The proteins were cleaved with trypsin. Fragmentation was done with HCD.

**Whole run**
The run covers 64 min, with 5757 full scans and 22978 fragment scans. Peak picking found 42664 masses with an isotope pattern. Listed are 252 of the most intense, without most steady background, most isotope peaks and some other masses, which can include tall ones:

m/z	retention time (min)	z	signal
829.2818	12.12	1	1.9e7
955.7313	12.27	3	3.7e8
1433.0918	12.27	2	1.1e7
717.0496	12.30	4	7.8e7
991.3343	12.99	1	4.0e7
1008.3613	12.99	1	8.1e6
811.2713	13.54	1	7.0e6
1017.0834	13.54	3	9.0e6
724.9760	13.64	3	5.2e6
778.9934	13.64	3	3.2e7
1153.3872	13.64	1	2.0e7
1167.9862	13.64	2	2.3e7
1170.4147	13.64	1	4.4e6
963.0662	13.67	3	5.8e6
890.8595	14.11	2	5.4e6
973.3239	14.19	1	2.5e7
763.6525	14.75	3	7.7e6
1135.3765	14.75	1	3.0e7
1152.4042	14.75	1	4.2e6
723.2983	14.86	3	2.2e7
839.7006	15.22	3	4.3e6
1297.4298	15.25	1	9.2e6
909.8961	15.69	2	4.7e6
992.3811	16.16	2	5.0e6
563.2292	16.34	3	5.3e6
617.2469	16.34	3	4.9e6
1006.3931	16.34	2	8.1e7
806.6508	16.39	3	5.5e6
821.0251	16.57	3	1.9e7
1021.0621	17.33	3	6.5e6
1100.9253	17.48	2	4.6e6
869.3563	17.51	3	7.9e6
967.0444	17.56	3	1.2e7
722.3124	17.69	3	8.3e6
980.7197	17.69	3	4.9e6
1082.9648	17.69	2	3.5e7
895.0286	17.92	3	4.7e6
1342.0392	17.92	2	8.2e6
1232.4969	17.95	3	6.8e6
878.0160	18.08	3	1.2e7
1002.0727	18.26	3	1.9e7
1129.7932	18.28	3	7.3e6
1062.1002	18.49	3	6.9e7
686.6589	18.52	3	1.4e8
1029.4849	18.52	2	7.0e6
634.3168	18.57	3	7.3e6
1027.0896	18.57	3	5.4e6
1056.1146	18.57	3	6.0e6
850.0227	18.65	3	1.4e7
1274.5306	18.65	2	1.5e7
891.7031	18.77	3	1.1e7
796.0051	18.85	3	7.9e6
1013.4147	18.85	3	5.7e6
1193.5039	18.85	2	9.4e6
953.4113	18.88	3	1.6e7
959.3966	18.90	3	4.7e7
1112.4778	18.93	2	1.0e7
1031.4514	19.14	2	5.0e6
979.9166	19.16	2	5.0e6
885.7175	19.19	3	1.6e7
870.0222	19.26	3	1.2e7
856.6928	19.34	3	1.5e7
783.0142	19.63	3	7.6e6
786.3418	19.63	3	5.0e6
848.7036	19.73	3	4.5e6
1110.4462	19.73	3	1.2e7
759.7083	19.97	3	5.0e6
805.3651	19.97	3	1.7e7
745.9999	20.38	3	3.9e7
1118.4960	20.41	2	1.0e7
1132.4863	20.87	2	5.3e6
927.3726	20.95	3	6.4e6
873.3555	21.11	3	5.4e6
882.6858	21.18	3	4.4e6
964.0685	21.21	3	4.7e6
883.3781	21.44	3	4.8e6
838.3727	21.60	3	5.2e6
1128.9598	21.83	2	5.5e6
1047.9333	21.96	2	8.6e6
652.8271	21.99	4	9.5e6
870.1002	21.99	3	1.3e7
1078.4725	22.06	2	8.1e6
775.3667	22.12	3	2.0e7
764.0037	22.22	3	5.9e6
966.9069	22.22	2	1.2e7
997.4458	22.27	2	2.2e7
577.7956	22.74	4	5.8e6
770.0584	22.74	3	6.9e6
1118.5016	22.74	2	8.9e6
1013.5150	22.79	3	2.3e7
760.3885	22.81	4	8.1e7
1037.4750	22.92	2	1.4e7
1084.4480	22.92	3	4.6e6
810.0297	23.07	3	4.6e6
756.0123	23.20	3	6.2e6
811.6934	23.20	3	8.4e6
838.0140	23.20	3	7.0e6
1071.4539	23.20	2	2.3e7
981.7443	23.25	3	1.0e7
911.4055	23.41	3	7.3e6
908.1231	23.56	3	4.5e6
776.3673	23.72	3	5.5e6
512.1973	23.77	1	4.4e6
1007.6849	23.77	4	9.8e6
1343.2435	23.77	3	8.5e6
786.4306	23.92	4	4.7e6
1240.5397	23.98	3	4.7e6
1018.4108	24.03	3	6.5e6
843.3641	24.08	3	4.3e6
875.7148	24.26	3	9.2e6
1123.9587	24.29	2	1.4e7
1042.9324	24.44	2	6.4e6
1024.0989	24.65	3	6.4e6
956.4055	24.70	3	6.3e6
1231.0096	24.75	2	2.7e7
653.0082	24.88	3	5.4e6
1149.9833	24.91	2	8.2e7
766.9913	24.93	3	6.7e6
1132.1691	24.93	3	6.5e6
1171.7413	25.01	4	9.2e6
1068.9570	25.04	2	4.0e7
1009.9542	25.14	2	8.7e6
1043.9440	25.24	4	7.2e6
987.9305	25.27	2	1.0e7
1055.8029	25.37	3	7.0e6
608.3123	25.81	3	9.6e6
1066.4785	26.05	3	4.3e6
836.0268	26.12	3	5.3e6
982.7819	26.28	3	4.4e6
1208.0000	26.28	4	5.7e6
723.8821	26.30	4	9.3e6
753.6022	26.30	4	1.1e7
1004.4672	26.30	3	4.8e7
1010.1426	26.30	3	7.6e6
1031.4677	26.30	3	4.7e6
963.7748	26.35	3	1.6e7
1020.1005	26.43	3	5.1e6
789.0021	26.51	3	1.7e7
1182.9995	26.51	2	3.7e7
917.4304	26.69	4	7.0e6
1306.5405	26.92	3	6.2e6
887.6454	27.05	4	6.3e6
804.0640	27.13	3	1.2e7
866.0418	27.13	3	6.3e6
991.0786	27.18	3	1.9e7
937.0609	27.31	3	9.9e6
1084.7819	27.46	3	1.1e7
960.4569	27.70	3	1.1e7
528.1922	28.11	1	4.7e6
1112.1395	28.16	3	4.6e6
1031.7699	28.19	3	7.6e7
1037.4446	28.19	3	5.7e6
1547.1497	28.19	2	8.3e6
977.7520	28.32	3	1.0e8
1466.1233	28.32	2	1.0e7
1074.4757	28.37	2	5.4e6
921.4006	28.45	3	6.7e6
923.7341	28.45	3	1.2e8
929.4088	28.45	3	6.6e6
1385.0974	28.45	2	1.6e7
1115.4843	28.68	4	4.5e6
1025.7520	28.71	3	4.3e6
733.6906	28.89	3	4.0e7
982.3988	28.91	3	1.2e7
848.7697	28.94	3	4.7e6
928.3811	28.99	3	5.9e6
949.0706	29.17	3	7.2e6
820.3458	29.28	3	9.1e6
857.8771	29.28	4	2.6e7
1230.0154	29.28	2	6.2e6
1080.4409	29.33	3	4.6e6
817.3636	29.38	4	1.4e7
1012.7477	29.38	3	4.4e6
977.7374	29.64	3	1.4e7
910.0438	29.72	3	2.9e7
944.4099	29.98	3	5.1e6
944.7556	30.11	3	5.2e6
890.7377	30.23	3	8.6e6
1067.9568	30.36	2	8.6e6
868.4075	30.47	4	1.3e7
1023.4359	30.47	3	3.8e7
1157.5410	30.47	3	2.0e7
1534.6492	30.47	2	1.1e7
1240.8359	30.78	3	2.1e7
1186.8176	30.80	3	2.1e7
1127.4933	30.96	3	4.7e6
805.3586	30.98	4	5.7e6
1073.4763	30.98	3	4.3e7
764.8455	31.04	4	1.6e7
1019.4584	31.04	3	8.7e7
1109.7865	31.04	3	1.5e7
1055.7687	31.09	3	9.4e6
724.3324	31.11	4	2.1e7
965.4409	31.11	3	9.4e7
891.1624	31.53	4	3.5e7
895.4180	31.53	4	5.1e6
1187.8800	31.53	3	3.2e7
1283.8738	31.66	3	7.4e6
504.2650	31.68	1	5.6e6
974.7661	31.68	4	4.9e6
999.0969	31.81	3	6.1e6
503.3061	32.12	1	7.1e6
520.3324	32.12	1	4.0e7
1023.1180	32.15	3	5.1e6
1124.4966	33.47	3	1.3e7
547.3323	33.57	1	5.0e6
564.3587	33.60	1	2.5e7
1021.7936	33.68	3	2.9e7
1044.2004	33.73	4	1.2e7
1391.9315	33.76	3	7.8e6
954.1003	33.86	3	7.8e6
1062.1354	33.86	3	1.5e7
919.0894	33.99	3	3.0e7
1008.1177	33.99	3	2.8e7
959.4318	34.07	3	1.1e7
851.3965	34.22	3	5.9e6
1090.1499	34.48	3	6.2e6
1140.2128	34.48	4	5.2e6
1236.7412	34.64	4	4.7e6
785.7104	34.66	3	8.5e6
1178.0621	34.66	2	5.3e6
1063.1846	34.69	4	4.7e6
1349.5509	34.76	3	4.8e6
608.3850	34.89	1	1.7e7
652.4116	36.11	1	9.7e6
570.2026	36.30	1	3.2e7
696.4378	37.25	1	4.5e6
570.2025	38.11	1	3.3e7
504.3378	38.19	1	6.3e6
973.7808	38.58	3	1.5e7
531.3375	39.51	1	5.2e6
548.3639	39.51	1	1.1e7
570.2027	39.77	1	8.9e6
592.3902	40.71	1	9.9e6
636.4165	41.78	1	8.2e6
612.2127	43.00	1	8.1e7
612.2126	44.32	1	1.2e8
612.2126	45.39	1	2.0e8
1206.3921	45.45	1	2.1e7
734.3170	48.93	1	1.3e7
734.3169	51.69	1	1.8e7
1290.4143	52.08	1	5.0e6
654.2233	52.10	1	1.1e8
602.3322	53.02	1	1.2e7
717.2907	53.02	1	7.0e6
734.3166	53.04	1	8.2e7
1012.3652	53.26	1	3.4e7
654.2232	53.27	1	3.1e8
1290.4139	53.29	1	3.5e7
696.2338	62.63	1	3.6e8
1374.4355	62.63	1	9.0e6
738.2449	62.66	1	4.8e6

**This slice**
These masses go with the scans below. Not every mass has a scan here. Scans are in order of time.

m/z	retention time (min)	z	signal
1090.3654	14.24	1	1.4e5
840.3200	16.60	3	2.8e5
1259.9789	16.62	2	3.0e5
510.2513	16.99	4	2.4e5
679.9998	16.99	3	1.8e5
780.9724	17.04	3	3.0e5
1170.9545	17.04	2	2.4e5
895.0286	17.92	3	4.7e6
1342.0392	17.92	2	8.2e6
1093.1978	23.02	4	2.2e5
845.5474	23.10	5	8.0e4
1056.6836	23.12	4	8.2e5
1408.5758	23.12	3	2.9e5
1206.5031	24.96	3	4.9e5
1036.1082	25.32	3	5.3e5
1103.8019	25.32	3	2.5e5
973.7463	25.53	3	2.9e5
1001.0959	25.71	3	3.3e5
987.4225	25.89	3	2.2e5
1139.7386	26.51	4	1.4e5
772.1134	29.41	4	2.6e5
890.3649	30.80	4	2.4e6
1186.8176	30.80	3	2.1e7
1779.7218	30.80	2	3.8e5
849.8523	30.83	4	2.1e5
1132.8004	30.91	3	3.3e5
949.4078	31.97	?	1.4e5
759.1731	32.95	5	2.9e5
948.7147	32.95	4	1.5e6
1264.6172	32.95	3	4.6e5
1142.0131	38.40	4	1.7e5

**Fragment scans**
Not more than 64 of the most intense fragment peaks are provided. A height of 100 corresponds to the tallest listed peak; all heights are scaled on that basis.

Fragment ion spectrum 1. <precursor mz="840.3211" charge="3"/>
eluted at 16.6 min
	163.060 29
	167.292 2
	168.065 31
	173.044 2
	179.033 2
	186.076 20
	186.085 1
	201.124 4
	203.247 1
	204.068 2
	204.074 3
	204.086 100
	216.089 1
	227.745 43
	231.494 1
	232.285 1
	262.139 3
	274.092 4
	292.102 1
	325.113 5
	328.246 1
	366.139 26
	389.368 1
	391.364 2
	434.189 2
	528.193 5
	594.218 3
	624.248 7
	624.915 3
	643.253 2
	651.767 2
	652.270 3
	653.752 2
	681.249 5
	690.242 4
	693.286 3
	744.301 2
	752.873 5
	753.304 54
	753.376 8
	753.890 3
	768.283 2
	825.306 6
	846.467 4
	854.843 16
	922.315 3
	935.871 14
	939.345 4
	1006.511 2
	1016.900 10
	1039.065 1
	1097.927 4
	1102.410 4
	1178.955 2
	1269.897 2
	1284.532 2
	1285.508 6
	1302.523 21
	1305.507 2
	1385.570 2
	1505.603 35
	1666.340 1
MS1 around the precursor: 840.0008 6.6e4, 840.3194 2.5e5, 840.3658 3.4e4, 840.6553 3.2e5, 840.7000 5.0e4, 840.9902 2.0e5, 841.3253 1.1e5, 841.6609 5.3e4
Sequence: VTYNGSSC(+57.02)GDDK, glycosylated (about 1216 Da of glycan, composition uncertain)
Confidence: 90%
Alternative assignments: none close
Ion assignments: [(168.065, "oxonium HexNAc-2H2O"), (186.076, "oxonium HexNAc-H2O"), (201.124, "b2"), (204.086, "oxonium HexNAc"), (262.139, "y2"), (366.139, "oxonium HexHexNAc"), (434.189, "y4"), (528.193, "oxonium Hex2HexNAc"), (594.218, "y5"), (624.248, "Y3+++"), (651.767, "Y0++"), (652.270, "Y0++ isotope"), (681.249, "y6"), (753.304, "Y1++"), (768.283, "y7"), (825.306, "y8"), (854.843, "Y2++"), (922.315, "y9-NH3"), (935.871, "Y3++"), (939.345, "y9"), (1016.900, "Y4++"), (1097.927, "Y5++"), (1102.410, "y10"), (1302.523, "Y0"), (1505.603, "Y1")]

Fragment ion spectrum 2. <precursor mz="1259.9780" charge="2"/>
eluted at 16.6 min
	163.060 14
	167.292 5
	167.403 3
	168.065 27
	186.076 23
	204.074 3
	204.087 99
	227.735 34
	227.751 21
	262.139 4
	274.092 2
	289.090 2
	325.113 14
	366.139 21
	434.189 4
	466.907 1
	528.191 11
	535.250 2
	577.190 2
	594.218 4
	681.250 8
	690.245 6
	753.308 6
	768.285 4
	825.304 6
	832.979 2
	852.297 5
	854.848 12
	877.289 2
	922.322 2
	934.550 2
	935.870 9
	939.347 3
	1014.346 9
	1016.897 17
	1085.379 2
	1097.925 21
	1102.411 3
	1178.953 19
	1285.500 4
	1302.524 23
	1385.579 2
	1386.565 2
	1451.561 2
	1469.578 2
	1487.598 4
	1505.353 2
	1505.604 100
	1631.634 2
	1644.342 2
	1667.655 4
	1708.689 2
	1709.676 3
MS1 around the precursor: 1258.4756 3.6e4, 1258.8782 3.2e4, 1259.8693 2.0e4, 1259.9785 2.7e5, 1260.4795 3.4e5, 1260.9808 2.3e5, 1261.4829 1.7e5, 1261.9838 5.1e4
Sequence: VTYN(+1216.42)GSSC(+57.02)GDDK
Confidence: 90%
Alternative assignments: none close
Ion assignments: [(168.065, "oxonium HexNAc-2H2O"), (186.076, "oxonium HexNAc-H2O"), (204.087, "oxonium HexNAc"), (262.139, "y2"), (366.139, "oxonium HexHexNAc"), (434.189, "y4"), (528.191, "oxonium Hex2HexNAc"), (535.250, "b5"), (577.190, "y5-NH3"), (594.218, "y5"), (681.250, "y6"), (753.308, "Y1++"), (768.285, "y7"), (825.304, "y8"), (854.848, "Y2++"), (922.322, "y9-NH3"), (935.870, "Y3++"), (939.347, "y9"), (1016.897, "Y4++"), (1085.379, "y10-NH3"), (1097.925, "Y5++"), (1102.411, "y10"), (1302.524, "Y0"), (1505.604, "Y1"), (1708.689, "Y2")]

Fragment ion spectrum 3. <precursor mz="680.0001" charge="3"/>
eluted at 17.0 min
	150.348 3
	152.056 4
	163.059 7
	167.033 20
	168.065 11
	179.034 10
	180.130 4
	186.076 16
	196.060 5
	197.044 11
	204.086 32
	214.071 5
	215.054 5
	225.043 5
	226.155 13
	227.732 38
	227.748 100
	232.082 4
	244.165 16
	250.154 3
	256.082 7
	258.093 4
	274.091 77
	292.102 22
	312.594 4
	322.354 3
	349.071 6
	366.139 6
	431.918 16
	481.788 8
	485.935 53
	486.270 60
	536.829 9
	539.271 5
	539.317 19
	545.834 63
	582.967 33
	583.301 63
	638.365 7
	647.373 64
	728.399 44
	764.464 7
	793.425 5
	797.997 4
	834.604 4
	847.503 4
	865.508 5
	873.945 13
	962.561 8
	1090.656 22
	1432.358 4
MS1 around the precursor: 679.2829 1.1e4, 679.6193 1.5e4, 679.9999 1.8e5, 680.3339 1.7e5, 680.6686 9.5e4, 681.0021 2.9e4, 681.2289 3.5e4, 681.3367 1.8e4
Sequence: KPTPKPPTPK with O-linked sugar of composition HexNAc1Hex1NeuAc2 (+947.323 Da) (unlocalised)
Confidence: 90%
Alternative assignments: none close
Ion assignments: [(168.065, "oxonium HexNAc-2H2O"), (186.076, "oxonium HexNAc-H2O"), (204.086, "oxonium HexNAc"), (226.155, "b2"), (244.165, "y2"), (274.091, "oxonium NeuAc-H2O"), (292.102, "oxonium NeuAc"), (366.139, "oxonium HexHexNAc"), (431.918, "Y1+++"), (481.788, "y9++"), (539.317, "y5"), (545.834, "Y0++"), (647.373, "Y1++"), (764.464, "y7"), (847.503, "b8"), (865.508, "y8"), (962.561, "y9"), (1090.656, "Y0")]

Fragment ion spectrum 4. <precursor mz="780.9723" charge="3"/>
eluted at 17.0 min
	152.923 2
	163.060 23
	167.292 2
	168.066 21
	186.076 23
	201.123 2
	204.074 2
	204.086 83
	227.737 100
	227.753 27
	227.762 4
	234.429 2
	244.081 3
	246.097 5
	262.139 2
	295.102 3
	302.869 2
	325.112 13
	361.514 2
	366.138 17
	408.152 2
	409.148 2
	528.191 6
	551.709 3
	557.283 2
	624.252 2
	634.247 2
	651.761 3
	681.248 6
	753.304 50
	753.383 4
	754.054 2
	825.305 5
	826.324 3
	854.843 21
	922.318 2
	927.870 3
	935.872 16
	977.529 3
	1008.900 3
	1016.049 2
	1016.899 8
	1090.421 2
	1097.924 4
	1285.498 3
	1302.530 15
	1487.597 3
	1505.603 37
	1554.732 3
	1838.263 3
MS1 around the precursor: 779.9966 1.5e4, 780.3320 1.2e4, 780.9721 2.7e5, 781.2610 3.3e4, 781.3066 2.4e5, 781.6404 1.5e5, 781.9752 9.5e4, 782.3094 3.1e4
Sequence: VTYN(+1038.38)GSSC(+57.02)GDDK
Confidence: 90%
Alternative assignments: none close
Ion assignments: [(168.066, "oxonium HexNAc-2H2O"), (186.076, "oxonium HexNAc-H2O"), (201.123, "b2"), (204.086, "oxonium HexNAc"), (262.139, "y2"), (366.138, "oxonium HexHexNAc"), (528.191, "oxonium Hex2HexNAc"), (551.709, "y10++"), (624.252, "Y3+++"), (651.761, "Y0++"), (681.248, "y6"), (753.304, "Y1++"), (825.305, "y8"), (854.843, "Y2++"), (922.318, "y9-NH3"), (927.870, "Y2+Fuc++"), (935.872, "Y3++"), (1016.899, "Y4++"), (1097.924, "Y5++"), (1302.530, "Y0"), (1505.603, "Y1")]

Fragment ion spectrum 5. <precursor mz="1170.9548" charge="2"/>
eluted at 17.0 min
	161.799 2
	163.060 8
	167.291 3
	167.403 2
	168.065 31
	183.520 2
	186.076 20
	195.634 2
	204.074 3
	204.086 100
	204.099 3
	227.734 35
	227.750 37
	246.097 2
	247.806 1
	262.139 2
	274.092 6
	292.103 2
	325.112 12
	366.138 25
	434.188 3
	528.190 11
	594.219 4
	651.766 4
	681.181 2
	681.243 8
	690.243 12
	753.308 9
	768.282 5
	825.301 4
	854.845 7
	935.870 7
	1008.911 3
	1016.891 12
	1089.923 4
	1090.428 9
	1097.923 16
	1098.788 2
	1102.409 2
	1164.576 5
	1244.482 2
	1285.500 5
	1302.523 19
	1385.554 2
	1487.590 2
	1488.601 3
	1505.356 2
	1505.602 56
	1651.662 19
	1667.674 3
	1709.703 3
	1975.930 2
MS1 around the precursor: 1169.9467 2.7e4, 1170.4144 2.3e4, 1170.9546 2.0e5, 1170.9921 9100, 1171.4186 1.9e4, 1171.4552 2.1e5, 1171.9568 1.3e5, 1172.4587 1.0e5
Sequence: VTYNGSSC(+57.02)GDDK with an N-glycan of about 1038 Da, composition not settled
Confidence: 90%
Alternative assignments: none close
Ion assignments: [(168.065, "oxonium HexNAc-2H2O"), (186.076, "oxonium HexNAc-H2O"), (204.086, "oxonium HexNAc"), (262.139, "y2"), (366.138, "oxonium HexHexNAc"), (434.188, "y4"), (528.190, "oxonium Hex2HexNAc"), (594.219, "y5"), (651.766, "Y0++"), (681.243, "y6"), (753.308, "Y1++"), (768.282, "y7"), (825.301, "y8"), (854.845, "Y2++"), (935.870, "Y3++"), (1016.891, "Y4++"), (1097.923, "Y5++"), (1102.409, "y10"), (1302.523, "Y0"), (1505.602, "Y1"), (1651.662, "Y1+Fuc")]

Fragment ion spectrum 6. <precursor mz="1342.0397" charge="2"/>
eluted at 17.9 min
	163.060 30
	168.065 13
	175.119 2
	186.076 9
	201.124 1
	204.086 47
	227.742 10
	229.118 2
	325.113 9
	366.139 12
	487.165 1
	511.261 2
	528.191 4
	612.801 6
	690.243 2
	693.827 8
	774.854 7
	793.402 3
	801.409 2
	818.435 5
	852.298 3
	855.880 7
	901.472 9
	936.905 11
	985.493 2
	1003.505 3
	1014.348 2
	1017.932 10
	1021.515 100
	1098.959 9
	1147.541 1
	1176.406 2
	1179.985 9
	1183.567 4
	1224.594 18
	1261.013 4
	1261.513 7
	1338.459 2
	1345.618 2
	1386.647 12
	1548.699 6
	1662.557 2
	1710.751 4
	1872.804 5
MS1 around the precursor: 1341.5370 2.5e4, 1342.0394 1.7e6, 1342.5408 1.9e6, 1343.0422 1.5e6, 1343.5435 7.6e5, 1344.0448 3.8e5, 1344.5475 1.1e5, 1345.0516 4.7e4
Sequence: VELN(+1864.63)TSR
Confidence: 90%
Alternative assignments: none close
Ion assignments: [(168.065, "oxonium HexNAc-2H2O"), (175.119, "y1"), (186.076, "oxonium HexNAc-H2O"), (201.124, "a2"), (204.086, "oxonium HexNAc"), (229.118, "b2"), (366.139, "oxonium HexHexNAc"), (511.261, "Y1++"), (528.191, "oxonium Hex2HexNAc"), (612.801, "Y2++"), (693.827, "Y3++"), (774.854, "Y4++"), (818.435, "Y0"), (855.880, "Y5++"), (1021.515, "Y1"), (1224.594, "Y2"), (1386.647, "Y3"), (1548.699, "Y4"), (1710.751, "Y5")]

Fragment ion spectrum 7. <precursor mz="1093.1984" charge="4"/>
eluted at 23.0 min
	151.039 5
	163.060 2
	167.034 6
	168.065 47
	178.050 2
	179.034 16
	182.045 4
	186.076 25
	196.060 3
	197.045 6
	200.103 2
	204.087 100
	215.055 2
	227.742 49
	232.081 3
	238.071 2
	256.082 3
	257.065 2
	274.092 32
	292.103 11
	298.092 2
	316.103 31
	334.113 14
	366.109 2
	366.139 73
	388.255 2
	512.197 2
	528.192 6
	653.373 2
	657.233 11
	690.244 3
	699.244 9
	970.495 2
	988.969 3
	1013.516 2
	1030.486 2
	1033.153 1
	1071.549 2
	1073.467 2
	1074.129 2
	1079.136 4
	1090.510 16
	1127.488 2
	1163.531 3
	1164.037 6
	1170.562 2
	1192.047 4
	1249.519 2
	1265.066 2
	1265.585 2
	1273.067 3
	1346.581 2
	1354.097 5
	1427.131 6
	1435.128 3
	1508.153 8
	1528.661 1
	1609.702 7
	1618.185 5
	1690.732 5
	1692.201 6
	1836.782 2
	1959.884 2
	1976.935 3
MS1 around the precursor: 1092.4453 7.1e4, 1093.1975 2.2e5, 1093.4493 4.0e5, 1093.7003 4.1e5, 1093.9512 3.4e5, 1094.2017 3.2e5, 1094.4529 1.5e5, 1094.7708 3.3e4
Sequence: AQEAGYTN(+2391.86)ATTTDQHGLAK with an M+1 precursor
Confidence: 90%
Alternative assignments: none close
Ion assignments: [(168.065, "oxonium HexNAc-2H2O"), (186.076, "oxonium HexNAc-H2O"), (200.103, "b2"), (204.087, "oxonium HexNAc"), (274.092, "oxonium NeuAc-H2O"), (292.103, "oxonium NeuAc"), (366.139, "oxonium HexHexNAc"), (388.255, "y4"), (512.197, "oxonium HexHexNAcFuc"), (528.192, "oxonium Hex2HexNAc"), (653.373, "y6"), (657.233, "oxonium HexHexNAcNeuAc"), (970.495, "y9"), (988.969, "Y0++"), (1071.549, "y10"), (1090.510, "Y1++"), (1163.531, "Y1+Fuc++"), (1164.037, "Y1+Fuc++ isotope"), (1192.047, "Y2++"), (1273.067, "Y3++"), (1354.097, "Y4++"), (1435.128, "Y5++"), (1976.935, "Y0")]

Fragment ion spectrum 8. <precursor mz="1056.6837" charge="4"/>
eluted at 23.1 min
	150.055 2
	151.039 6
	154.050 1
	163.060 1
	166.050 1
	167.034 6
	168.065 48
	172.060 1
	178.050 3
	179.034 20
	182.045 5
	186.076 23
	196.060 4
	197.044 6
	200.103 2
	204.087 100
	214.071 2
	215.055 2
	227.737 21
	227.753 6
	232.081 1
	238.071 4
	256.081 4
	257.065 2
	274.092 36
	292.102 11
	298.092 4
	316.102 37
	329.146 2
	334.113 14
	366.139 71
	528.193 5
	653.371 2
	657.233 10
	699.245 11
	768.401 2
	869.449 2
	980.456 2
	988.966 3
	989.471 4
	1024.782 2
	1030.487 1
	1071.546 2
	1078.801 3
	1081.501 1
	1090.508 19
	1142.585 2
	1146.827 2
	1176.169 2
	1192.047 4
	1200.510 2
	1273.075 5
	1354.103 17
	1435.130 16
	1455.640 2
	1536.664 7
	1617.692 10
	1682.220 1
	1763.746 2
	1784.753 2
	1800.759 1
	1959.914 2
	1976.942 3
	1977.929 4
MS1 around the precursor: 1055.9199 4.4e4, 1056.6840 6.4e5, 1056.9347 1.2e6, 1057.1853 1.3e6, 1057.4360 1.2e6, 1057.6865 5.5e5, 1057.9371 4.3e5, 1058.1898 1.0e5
Sequence: AQEAGYTN(+2245.80)ATTTDQHGLAK with an M+1 precursor
Confidence: 90%
Alternative assignments: none close
Ion assignments: [(168.065, "oxonium HexNAc-2H2O"), (186.076, "oxonium HexNAc-H2O"), (200.103, "b2"), (204.087, "oxonium HexNAc"), (274.092, "oxonium NeuAc-H2O"), (292.102, "oxonium NeuAc"), (329.146, "b3"), (366.139, "oxonium HexHexNAc"), (528.193, "oxonium Hex2HexNAc"), (653.371, "y6"), (657.233, "oxonium HexHexNAcNeuAc"), (768.401, "y7"), (869.449, "y8"), (988.966, "Y0++"), (989.471, "Y0++ isotope"), (1071.546, "y10"), (1090.508, "Y1++"), (1142.585, "y11"), (1192.047, "Y2++"), (1273.075, "Y3++"), (1354.103, "Y4++"), (1435.130, "Y5++"), (1976.942, "Y0"), (1977.929, "Y0 isotope")]

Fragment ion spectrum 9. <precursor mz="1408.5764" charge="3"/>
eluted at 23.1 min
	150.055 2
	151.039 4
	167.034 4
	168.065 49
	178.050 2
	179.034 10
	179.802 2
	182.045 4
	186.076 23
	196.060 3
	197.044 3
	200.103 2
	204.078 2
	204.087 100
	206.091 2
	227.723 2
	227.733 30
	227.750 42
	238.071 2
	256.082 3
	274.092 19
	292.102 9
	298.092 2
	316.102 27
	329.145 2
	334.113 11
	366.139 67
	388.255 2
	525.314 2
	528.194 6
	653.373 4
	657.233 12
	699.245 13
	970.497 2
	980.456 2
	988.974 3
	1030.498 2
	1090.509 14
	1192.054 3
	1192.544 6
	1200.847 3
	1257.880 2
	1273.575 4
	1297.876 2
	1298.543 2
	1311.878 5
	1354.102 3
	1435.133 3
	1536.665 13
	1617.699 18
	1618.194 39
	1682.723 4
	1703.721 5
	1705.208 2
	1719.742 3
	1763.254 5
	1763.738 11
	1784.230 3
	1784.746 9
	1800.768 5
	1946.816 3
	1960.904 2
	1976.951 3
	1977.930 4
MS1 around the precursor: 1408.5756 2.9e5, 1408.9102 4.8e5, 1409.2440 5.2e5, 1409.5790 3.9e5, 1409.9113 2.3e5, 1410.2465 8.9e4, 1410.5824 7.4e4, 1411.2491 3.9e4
Sequence: AQEAGYTN(+2245.80)ATTTDQHGLAK with an M+1 precursor
Confidence: 90%
Alternative assignments: none close
Ion assignments: [(168.065, "oxonium HexNAc-2H2O"), (186.076, "oxonium HexNAc-H2O"), (200.103, "b2"), (204.087, "oxonium HexNAc"), (274.092, "oxonium NeuAc-H2O"), (292.102, "oxonium NeuAc"), (329.145, "b3"), (366.139, "oxonium HexHexNAc"), (388.255, "y4"), (525.314, "y5"), (528.194, "oxonium Hex2HexNAc"), (653.373, "y6"), (657.233, "oxonium HexHexNAcNeuAc"), (970.497, "y9"), (988.974, "Y0++"), (1090.509, "Y1++"), (1192.054, "Y2++"), (1354.102, "Y4++"), (1435.133, "Y5++")]

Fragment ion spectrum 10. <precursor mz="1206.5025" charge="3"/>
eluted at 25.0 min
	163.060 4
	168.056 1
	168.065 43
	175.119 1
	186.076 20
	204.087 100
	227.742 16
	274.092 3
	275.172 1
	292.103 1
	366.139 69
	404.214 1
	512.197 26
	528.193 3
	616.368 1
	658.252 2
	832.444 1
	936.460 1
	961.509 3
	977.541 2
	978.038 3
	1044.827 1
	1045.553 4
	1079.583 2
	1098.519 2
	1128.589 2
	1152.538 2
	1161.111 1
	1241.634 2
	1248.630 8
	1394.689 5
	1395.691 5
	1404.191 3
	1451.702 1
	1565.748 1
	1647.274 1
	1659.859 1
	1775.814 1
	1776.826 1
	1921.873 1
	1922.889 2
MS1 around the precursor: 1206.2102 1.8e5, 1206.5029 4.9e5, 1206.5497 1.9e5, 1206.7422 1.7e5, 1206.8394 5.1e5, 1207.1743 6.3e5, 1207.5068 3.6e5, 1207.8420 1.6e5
Sequence: NVTDLVEGAK, glycosylated (about 2571 Da of glycan, composition uncertain), taking the precursor as the M+1 isotope peak
Confidence: 90%
Alternative assignments: none close
Ion assignments: [(168.065, "oxonium HexNAc-2H2O"), (186.076, "oxonium HexNAc-H2O"), (204.087, "oxonium HexNAc"), (274.092, "oxonium NeuAc-H2O"), (275.172, "y3"), (292.103, "oxonium NeuAc"), (366.139, "oxonium HexHexNAc"), (404.214, "y4"), (512.197, "oxonium HexHexNAcFuc"), (528.193, "oxonium Hex2HexNAc"), (616.368, "y6"), (832.444, "y8"), (1045.553, "Y0"), (1248.630, "Y1"), (1394.689, "Y1+Fuc"), (1395.691, "Y1+Fuc isotope"), (1451.702, "Y2"), (1775.814, "Y4"), (1776.826, "Y4 isotope")]

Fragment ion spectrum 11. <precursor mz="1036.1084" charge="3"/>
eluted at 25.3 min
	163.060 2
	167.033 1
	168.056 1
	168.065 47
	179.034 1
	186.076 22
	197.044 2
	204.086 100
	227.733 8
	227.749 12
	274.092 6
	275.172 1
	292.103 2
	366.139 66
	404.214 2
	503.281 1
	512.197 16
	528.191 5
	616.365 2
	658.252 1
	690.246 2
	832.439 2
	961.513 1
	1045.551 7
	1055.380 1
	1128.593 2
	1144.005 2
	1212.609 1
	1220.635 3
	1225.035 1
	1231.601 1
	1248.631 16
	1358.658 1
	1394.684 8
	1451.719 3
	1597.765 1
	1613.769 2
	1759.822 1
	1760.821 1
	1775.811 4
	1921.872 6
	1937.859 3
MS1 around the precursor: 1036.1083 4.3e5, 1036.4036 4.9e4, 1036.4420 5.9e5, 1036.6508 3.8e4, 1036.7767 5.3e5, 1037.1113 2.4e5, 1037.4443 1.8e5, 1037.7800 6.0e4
Sequence: N(+2059.73)VTDLVEGAK with an M+1 precursor
Confidence: 90%
Alternative assignments: none close
Ion assignments: [(168.065, "oxonium HexNAc-2H2O"), (186.076, "oxonium HexNAc-H2O"), (204.086, "oxonium HexNAc"), (274.092, "oxonium NeuAc-H2O"), (275.172, "y3"), (292.103, "oxonium NeuAc"), (366.139, "oxonium HexHexNAc"), (404.214, "y4"), (503.281, "y5"), (512.197, "oxonium HexHexNAcFuc"), (528.191, "oxonium Hex2HexNAc"), (616.365, "y6"), (832.439, "y8"), (1045.551, "Y0"), (1248.631, "Y1"), (1394.684, "Y1+Fuc"), (1451.719, "Y2"), (1597.765, "Y2+Fuc"), (1613.769, "Y3"), (1775.811, "Y4"), (1937.859, "Y5")]

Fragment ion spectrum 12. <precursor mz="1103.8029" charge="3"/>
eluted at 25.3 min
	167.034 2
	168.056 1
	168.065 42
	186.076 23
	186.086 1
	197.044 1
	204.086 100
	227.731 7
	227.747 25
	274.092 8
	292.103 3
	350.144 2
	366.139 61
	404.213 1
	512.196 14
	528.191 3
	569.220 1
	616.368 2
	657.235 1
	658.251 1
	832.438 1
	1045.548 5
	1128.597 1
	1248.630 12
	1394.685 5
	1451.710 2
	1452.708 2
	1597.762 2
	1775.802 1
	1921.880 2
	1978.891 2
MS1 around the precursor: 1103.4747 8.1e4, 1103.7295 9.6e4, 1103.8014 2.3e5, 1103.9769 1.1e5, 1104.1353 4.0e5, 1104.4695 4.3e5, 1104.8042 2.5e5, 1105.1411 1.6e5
Sequence: NVTDLVEGAK carrying about 2264 Da of N-glycan of unsettled composition
Confidence: 90%
Alternative assignments: none close
Ion assignments: [(168.065, "oxonium HexNAc-2H2O"), (186.076, "oxonium HexNAc-H2O"), (204.086, "oxonium HexNAc"), (366.139, "oxonium HexHexNAc"), (404.213, "y4"), (512.196, "oxonium HexHexNAcFuc"), (528.191, "oxonium Hex2HexNAc"), (616.368, "y6"), (832.438, "y8"), (1045.548, "Y0"), (1248.630, "Y1"), (1394.685, "Y1+Fuc"), (1451.710, "Y2"), (1452.708, "Y2 isotope"), (1597.762, "Y2+Fuc"), (1775.802, "Y4")]

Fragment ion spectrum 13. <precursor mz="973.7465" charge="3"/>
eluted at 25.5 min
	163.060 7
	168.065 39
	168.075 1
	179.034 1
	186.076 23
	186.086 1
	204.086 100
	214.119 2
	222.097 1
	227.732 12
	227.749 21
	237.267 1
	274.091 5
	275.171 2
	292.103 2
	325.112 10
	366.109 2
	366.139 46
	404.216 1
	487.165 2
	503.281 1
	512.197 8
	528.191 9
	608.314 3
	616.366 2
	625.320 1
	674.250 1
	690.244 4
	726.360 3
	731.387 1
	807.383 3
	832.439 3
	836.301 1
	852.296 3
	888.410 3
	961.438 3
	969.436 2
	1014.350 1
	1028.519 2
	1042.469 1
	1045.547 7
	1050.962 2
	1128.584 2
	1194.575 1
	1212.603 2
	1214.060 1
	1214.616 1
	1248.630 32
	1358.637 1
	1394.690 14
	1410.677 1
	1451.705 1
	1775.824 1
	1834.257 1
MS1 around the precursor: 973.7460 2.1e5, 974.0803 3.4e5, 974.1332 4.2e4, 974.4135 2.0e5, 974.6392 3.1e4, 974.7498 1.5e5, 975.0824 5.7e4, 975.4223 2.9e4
Sequence: NVTDLVEGAK with an N-glycan of about 1874 Da, composition not settled
Confidence: 90%
Alternative assignments: none close
Ion assignments: [(168.065, "oxonium HexNAc-2H2O"), (186.076, "oxonium HexNAc-H2O"), (204.086, "oxonium HexNAc"), (214.119, "b2"), (275.171, "y3"), (366.139, "oxonium HexHexNAc"), (404.216, "y4"), (503.281, "y5"), (512.197, "oxonium HexHexNAcFuc"), (528.191, "oxonium Hex2HexNAc"), (616.366, "y6"), (625.320, "b6-NH3"), (726.360, "Y2++"), (731.387, "y7"), (807.383, "Y3++"), (832.439, "y8"), (888.410, "Y4++"), (969.436, "Y5++"), (1045.547, "Y0"), (1248.630, "Y1"), (1394.690, "Y1+Fuc"), (1451.705, "Y2"), (1775.824, "Y4")]

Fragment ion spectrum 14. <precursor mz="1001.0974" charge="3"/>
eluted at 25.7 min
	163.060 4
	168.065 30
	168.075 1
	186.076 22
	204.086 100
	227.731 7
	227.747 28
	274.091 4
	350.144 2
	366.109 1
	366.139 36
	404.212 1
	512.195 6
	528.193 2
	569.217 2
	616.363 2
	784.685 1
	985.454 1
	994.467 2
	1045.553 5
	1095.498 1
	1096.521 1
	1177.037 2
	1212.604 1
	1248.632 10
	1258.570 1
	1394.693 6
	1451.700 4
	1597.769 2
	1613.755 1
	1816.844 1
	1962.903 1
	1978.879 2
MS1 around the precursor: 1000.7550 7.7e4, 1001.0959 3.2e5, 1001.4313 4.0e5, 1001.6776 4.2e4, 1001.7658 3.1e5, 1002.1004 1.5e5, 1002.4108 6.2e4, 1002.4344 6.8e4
Sequence: NVTDLVEGAK plus an N-glycan near 1956 Da; its composition is open
Confidence: 90%
Alternative assignments: none close
Ion assignments: [(168.065, "oxonium HexNAc-2H2O"), (186.076, "oxonium HexNAc-H2O"), (204.086, "oxonium HexNAc"), (366.139, "oxonium HexHexNAc"), (404.212, "y4"), (512.195, "oxonium HexHexNAcFuc"), (528.193, "oxonium Hex2HexNAc"), (616.363, "y6"), (1045.553, "Y0"), (1248.632, "Y1"), (1394.693, "Y1+Fuc"), (1451.700, "Y2"), (1597.769, "Y2+Fuc"), (1613.755, "Y3")]

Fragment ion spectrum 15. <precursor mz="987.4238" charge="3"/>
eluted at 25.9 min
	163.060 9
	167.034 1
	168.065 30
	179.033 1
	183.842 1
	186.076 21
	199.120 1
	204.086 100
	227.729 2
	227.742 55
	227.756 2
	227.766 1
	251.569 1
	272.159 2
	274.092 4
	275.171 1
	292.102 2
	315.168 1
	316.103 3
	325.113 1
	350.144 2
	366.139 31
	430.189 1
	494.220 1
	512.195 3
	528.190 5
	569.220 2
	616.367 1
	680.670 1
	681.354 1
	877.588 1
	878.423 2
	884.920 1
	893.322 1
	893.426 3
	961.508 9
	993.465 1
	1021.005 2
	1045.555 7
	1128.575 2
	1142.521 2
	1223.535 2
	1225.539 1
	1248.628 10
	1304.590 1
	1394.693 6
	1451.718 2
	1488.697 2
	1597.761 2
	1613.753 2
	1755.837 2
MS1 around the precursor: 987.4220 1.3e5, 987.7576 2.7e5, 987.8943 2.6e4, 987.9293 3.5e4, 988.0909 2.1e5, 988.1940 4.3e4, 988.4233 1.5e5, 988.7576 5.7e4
Sequence: NVTDLVEGAK carrying about 1915 Da of N-glycan of unsettled composition
Confidence: 90%
Alternative assignments: none close
Ion assignments: [(168.065, "oxonium HexNAc-2H2O"), (186.076, "oxonium HexNAc-H2O"), (204.086, "oxonium HexNAc"), (275.171, "y3"), (315.168, "b3"), (366.139, "oxonium HexHexNAc"), (430.189, "b4"), (512.195, "oxonium HexHexNAcFuc"), (528.190, "oxonium Hex2HexNAc"), (616.367, "y6"), (1045.555, "Y0"), (1248.628, "Y1"), (1394.693, "Y1+Fuc"), (1451.718, "Y2"), (1597.761, "Y2+Fuc"), (1613.753, "Y3")]

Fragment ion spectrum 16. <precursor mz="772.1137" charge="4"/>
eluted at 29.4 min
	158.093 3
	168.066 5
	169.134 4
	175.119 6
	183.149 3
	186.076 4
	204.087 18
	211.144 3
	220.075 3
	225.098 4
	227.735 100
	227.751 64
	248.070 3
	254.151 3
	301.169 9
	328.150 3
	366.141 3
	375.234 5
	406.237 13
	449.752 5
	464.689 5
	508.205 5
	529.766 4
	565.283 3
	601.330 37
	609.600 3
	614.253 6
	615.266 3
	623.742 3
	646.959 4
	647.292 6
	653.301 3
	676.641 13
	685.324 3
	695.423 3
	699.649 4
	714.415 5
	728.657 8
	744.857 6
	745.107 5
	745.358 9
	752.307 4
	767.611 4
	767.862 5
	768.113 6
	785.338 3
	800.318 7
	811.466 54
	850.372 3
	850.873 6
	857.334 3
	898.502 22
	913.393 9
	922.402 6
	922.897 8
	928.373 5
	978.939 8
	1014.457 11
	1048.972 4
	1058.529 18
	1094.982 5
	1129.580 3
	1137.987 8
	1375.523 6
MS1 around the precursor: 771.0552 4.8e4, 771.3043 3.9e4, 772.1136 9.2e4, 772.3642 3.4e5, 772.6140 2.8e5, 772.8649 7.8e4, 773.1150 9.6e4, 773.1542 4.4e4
Sequence: HSSSSGAGEGASC(+57.02)AEKPVGSLAC(+57.02)SPLPETVR
Confidence: 99%
Alternative assignments: none close
Ion assignments: [(158.093, "y1-NH3"), (175.119, "y1"), (183.149, "int PL-CO"), (211.144, "int PL"), (220.075, "int SC(+57.02)-CO"), (225.098, "b2"), (248.070, "int SC(+57.02)"), (254.151, "int PVG"), (301.169, "y5++"), (328.150, "int PET"), (375.234, "y3"), (406.237, "y7++"), (449.752, "y8++"), (464.689, "b11++"), (508.205, "b12++"), (529.766, "y9++"), (565.283, "y10++"), (601.330, "y5"), (614.253, "b7"), (615.266, "b20+++"), (623.742, "b14++"), (676.641, "b22+++"), (714.415, "y6"), (752.307, "b16++"), (767.611, "precursor-H2O++++"), (767.862, "precursor-NH3++++"), (768.113, "precursor-NH3++++ isotope"), (800.318, "b9"), (811.466, "y7"), (850.372, "b18++"), (857.334, "b10"), (898.502, "y8"), (913.393, "b20-H2O++"), (922.402, "b20++"), (922.897, "b20++ isotope"), (928.373, "b11"), (978.939, "b21++"), (1014.457, "b22++"), (1058.529, "y9"), (1137.987, "b24++"), (1375.523, "b15")]

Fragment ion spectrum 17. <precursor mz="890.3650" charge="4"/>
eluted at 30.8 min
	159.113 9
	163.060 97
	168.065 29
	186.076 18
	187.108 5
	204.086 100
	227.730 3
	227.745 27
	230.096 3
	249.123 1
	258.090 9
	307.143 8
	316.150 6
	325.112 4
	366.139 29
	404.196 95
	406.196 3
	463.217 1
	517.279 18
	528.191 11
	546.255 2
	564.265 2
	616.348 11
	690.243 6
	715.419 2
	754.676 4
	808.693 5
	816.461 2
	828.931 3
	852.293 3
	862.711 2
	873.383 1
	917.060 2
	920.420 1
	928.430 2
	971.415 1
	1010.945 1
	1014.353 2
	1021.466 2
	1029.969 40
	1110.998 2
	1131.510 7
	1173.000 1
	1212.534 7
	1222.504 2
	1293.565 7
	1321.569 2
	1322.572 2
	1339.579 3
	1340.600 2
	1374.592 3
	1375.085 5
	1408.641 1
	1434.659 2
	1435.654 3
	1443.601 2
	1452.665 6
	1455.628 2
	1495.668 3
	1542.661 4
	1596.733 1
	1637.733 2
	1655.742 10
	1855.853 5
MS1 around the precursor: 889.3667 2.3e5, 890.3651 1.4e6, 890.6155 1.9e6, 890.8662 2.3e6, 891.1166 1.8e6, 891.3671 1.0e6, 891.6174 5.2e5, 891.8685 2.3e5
Sequence: SVEFTSC(+57.02)N(+1702.58)DTVVIPC(+57.02)K
Confidence: 90%
Alternative assignments: none close
Ion assignments: [(159.113, "a2"), (168.065, "oxonium HexNAc-2H2O"), (186.076, "oxonium HexNAc-H2O"), (187.108, "b2"), (204.086, "oxonium HexNAc"), (230.096, "int PC(+57.02)-CO"), (249.123, "int FT"), (258.090, "int PC(+57.02)"), (307.143, "y2"), (316.150, "b3"), (366.139, "oxonium HexHexNAc"), (404.196, "y3"), (463.217, "b4"), (517.279, "y4"), (528.191, "oxonium Hex2HexNAc"), (546.255, "b5-H2O"), (564.265, "b5"), (616.348, "y5"), (715.419, "y6"), (754.676, "Y2+++"), (808.693, "Y3+++"), (816.461, "y7"), (862.711, "Y4+++"), (928.430, "Y0++"), (1029.969, "Y1++"), (1131.510, "Y2++"), (1212.534, "Y3++"), (1222.504, "b11-H2O"), (1293.565, "Y4++"), (1321.569, "b12-H2O"), (1322.572, "b12-H2O isotope"), (1339.579, "b12"), (1374.592, "Y5++"), (1375.085, "Y5++ isotope"), (1434.659, "b13-H2O"), (1435.654, "b13-H2O isotope"), (1452.665, "b13"), (1855.853, "Y0")]

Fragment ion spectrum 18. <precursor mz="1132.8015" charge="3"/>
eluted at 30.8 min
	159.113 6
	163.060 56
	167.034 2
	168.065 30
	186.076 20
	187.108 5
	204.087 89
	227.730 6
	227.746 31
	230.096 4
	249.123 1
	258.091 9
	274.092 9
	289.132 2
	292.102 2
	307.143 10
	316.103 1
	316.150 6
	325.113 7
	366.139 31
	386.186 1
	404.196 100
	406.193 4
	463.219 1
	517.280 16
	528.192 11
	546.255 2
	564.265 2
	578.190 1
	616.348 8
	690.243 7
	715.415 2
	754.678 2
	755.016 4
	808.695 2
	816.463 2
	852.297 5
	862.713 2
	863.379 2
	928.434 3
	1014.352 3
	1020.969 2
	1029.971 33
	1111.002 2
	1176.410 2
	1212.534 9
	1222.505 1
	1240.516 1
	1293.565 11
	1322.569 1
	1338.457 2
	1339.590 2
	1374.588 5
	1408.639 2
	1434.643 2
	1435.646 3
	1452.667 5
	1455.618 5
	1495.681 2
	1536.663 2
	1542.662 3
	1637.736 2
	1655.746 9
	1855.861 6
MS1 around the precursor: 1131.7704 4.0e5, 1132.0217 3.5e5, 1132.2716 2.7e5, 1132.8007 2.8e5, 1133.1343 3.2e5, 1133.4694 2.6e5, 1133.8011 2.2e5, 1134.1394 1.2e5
Sequence: SVEFTSC(+57.02)NDTVVIPC(+57.02)K with an N-glycan of about 1541 Da, composition not settled
Confidence: 90%
Alternative assignments: none close
Ion assignments: [(159.113, "a2"), (168.065, "oxonium HexNAc-2H2O"), (186.076, "oxonium HexNAc-H2O"), (187.108, "b2"), (204.087, "oxonium HexNAc"), (230.096, "int PC(+57.02)-CO"), (249.123, "int FT"), (258.091, "int PC(+57.02)"), (289.132, "y2-H2O"), (307.143, "y2"), (316.150, "b3"), (366.139, "oxonium HexHexNAc"), (386.186, "y3-H2O"), (404.196, "y3"), (463.219, "b4"), (517.280, "y4"), (528.192, "oxonium Hex2HexNAc"), (546.255, "b5-H2O"), (564.265, "b5"), (616.348, "y5"), (715.415, "y6"), (754.678, "Y2+++"), (755.016, "Y2+++ isotope"), (808.695, "Y3+++"), (816.463, "y7"), (862.713, "Y4+++"), (928.434, "Y0++"), (1029.971, "Y1++"), (1212.534, "Y3++"), (1222.505, "b11-H2O"), (1240.516, "b11"), (1293.565, "Y4++"), (1339.590, "b12"), (1374.588, "Y5++"), (1435.646, "b13-NH3"), (1452.667, "b13"), (1855.861, "Y0")]

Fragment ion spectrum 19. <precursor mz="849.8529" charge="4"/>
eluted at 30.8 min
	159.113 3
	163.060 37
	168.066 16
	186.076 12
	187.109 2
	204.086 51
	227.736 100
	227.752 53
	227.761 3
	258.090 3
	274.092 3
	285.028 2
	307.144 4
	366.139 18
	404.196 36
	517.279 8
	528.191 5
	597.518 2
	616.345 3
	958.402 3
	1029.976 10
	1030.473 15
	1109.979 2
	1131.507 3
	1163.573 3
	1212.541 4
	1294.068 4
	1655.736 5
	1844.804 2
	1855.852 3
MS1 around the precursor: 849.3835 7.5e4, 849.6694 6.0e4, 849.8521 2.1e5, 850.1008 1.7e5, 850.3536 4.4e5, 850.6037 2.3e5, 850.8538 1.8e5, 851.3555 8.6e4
Sequence: SVEFTSC(+57.02)N(+1540.53)DTVVIPC(+57.02)K
Confidence: 90%
Alternative assignments: none close
Ion assignments: [(159.113, "a2"), (168.066, "oxonium HexNAc-2H2O"), (186.076, "oxonium HexNAc-H2O"), (187.109, "b2"), (204.086, "oxonium HexNAc"), (258.090, "int PC(+57.02)"), (307.144, "y2"), (366.139, "oxonium HexHexNAc"), (404.196, "y3"), (517.279, "y4"), (528.191, "oxonium Hex2HexNAc"), (616.345, "y5"), (1029.976, "Y1++"), (1030.473, "Y1++ isotope"), (1131.507, "Y2++"), (1212.541, "Y3++"), (1855.852, "Y0")]

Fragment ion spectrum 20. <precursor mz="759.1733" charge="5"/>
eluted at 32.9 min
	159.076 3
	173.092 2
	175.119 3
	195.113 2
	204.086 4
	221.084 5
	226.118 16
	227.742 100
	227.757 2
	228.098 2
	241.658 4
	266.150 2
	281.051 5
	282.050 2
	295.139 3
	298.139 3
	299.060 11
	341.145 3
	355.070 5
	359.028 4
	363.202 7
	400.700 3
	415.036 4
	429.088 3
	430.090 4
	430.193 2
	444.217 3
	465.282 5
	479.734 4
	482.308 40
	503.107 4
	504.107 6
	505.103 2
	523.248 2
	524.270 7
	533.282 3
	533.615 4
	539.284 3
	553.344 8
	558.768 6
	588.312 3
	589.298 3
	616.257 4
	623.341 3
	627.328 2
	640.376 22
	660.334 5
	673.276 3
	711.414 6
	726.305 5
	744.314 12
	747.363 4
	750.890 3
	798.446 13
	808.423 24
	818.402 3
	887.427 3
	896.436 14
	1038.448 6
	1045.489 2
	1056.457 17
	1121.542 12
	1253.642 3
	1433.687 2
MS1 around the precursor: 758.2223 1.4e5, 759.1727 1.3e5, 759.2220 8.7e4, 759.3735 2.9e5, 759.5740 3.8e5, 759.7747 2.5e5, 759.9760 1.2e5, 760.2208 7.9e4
Sequence: AETGAGEGAPSQPPTVEVASDPQPPPAPEASASASAPPLR
Confidence: 90%
Alternative assignments: none close
Ion assignments: [(173.092, "a2"), (175.119, "y1"), (226.118, "int GAP"), (241.658, "y4++"), (266.150, "int PPA"), (298.139, "int APE"), (341.145, "b4-H2O"), (363.202, "int PPPA"), (430.193, "b5"), (465.282, "y4-NH3"), (482.308, "y4"), (524.270, "int PPTVE"), (553.344, "y5"), (588.312, "int PQPPPA"), (589.298, "int PPPAPE"), (616.257, "b7"), (623.341, "int PPTVEV"), (627.328, "y13++"), (640.376, "y6"), (673.276, "b8"), (711.414, "y7"), (726.305, "b9-H2O"), (744.314, "b9"), (750.890, "y16-H2O++"), (798.446, "y8"), (808.423, "y17++"), (1038.448, "b12-H2O"), (1056.457, "b12"), (1253.642, "y13")]

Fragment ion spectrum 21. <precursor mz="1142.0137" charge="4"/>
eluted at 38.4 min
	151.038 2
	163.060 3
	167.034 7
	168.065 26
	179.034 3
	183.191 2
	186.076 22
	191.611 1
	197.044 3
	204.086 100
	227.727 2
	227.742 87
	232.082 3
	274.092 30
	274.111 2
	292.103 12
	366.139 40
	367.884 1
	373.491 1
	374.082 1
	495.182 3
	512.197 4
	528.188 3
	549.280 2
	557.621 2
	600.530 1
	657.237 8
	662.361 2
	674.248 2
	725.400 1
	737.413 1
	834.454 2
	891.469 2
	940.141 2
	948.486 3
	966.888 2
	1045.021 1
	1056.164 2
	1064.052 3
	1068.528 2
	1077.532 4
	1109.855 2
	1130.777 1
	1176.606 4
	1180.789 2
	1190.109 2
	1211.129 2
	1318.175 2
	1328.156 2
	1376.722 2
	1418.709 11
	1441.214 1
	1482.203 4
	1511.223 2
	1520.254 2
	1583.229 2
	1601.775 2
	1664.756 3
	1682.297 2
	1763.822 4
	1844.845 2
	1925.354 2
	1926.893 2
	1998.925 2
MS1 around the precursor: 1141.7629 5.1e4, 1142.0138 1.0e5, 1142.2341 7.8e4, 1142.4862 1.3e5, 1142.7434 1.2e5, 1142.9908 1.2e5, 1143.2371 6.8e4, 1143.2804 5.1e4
Sequence: GSQGQFPLTQNVTVVEGGTAILTC(+57.02)R carrying about 1931 Da of N-glycan of unsettled composition, taking the precursor as the M+1 isotope peak
Confidence: 90%
Alternative assignments: none close
Ion assignments: [(168.065, "oxonium HexNAc-2H2O"), (186.076, "oxonium HexNAc-H2O"), (204.086, "oxonium HexNAc"), (366.139, "oxonium HexHexNAc"), (512.197, "oxonium HexHexNAcFuc"), (528.188, "oxonium Hex2HexNAc"), (549.280, "y4"), (662.361, "y5"), (834.454, "y7"), (891.469, "y8"), (948.486, "y9"), (1077.532, "y10"), (1176.606, "y11"), (1376.722, "y13"), (1418.709, "Y1++"), (1520.254, "Y2++"), (1682.297, "Y4++")]

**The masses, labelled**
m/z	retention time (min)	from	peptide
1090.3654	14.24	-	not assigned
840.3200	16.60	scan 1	VTYNGSSC(+57.02)GDDK carrying about 1216 Da of N-glycan of unsettled composition
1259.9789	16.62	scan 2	VTYN(+1216.42)GSSC(+57.02)GDDK
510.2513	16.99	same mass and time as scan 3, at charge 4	KPTPKPPTPK with O-linked sugar of composition HexNAc1Hex1NeuAc2 (+947.323 Da); the site is not settled
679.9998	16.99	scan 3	KPTPKPPTPK, carrying O-linked sugar of composition HexNAc1Hex1NeuAc2 (+947.323 Da) at an undetermined site
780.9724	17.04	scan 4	VTYN(+1038.38)GSSC(+57.02)GDDK
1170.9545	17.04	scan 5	VTYNGSSC(+57.02)GDDK carrying about 1038 Da of N-glycan of unsettled composition
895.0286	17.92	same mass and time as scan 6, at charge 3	VELN(+1864.63)TSR
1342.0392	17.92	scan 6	VELN(+1864.63)TSR
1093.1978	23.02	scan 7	AQEAGYTN(+2391.86)ATTTDQHGLAK with an M+1 precursor
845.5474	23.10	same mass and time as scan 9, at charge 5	AQEAGYTN(+2245.80)ATTTDQHGLAK with an M+1 precursor
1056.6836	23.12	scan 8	AQEAGYTN(+2245.80)ATTTDQHGLAK with an M+1 precursor
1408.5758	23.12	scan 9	AQEAGYTN(+2245.80)ATTTDQHGLAK with an M+1 precursor
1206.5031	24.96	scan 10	NVTDLVEGAK carrying about 2571 Da of N-glycan of unsettled composition, taking the precursor as the M+1 isotope peak
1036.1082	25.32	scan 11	N(+2059.73)VTDLVEGAK with an M+1 precursor
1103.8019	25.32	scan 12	NVTDLVEGAK carrying about 2264 Da of N-glycan of unsettled composition
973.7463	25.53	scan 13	NVTDLVEGAK carrying about 1874 Da of N-glycan of unsettled composition
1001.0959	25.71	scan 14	NVTDLVEGAK carrying about 1956 Da of N-glycan of unsettled composition
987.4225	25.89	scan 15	NVTDLVEGAK with an N-glycan of about 1915 Da, composition not settled
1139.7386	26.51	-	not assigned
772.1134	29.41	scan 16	HSSSSGAGEGASC(+57.02)AEKPVGSLAC(+57.02)SPLPETVR
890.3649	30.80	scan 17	SVEFTSC(+57.02)N(+1702.58)DTVVIPC(+57.02)K
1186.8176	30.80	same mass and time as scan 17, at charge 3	SVEFTSC(+57.02)N(+1702.58)DTVVIPC(+57.02)K
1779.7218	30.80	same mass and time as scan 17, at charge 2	SVEFTSC(+57.02)N(+1702.58)DTVVIPC(+57.02)K
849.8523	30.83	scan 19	SVEFTSC(+57.02)N(+1540.53)DTVVIPC(+57.02)K
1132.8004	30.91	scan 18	SVEFTSC(+57.02)NDTVVIPC(+57.02)K carrying about 1541 Da of N-glycan of unsettled composition
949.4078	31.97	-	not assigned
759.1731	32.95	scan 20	AETGAGEGAPSQPPTVEVASDPQPPPAPEASASASAPPLR
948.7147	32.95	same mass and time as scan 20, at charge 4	AETGAGEGAPSQPPTVEVASDPQPPPAPEASASASAPPLR
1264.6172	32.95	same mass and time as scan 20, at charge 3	AETGAGEGAPSQPPTVEVASDPQPPPAPEASASASAPPLR
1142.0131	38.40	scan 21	GSQGQFPLTQNVTVVEGGTAILTC(+57.02)R plus an N-glycan near 1931 Da; its composition is open, taking the precursor as the M+1 isotope peak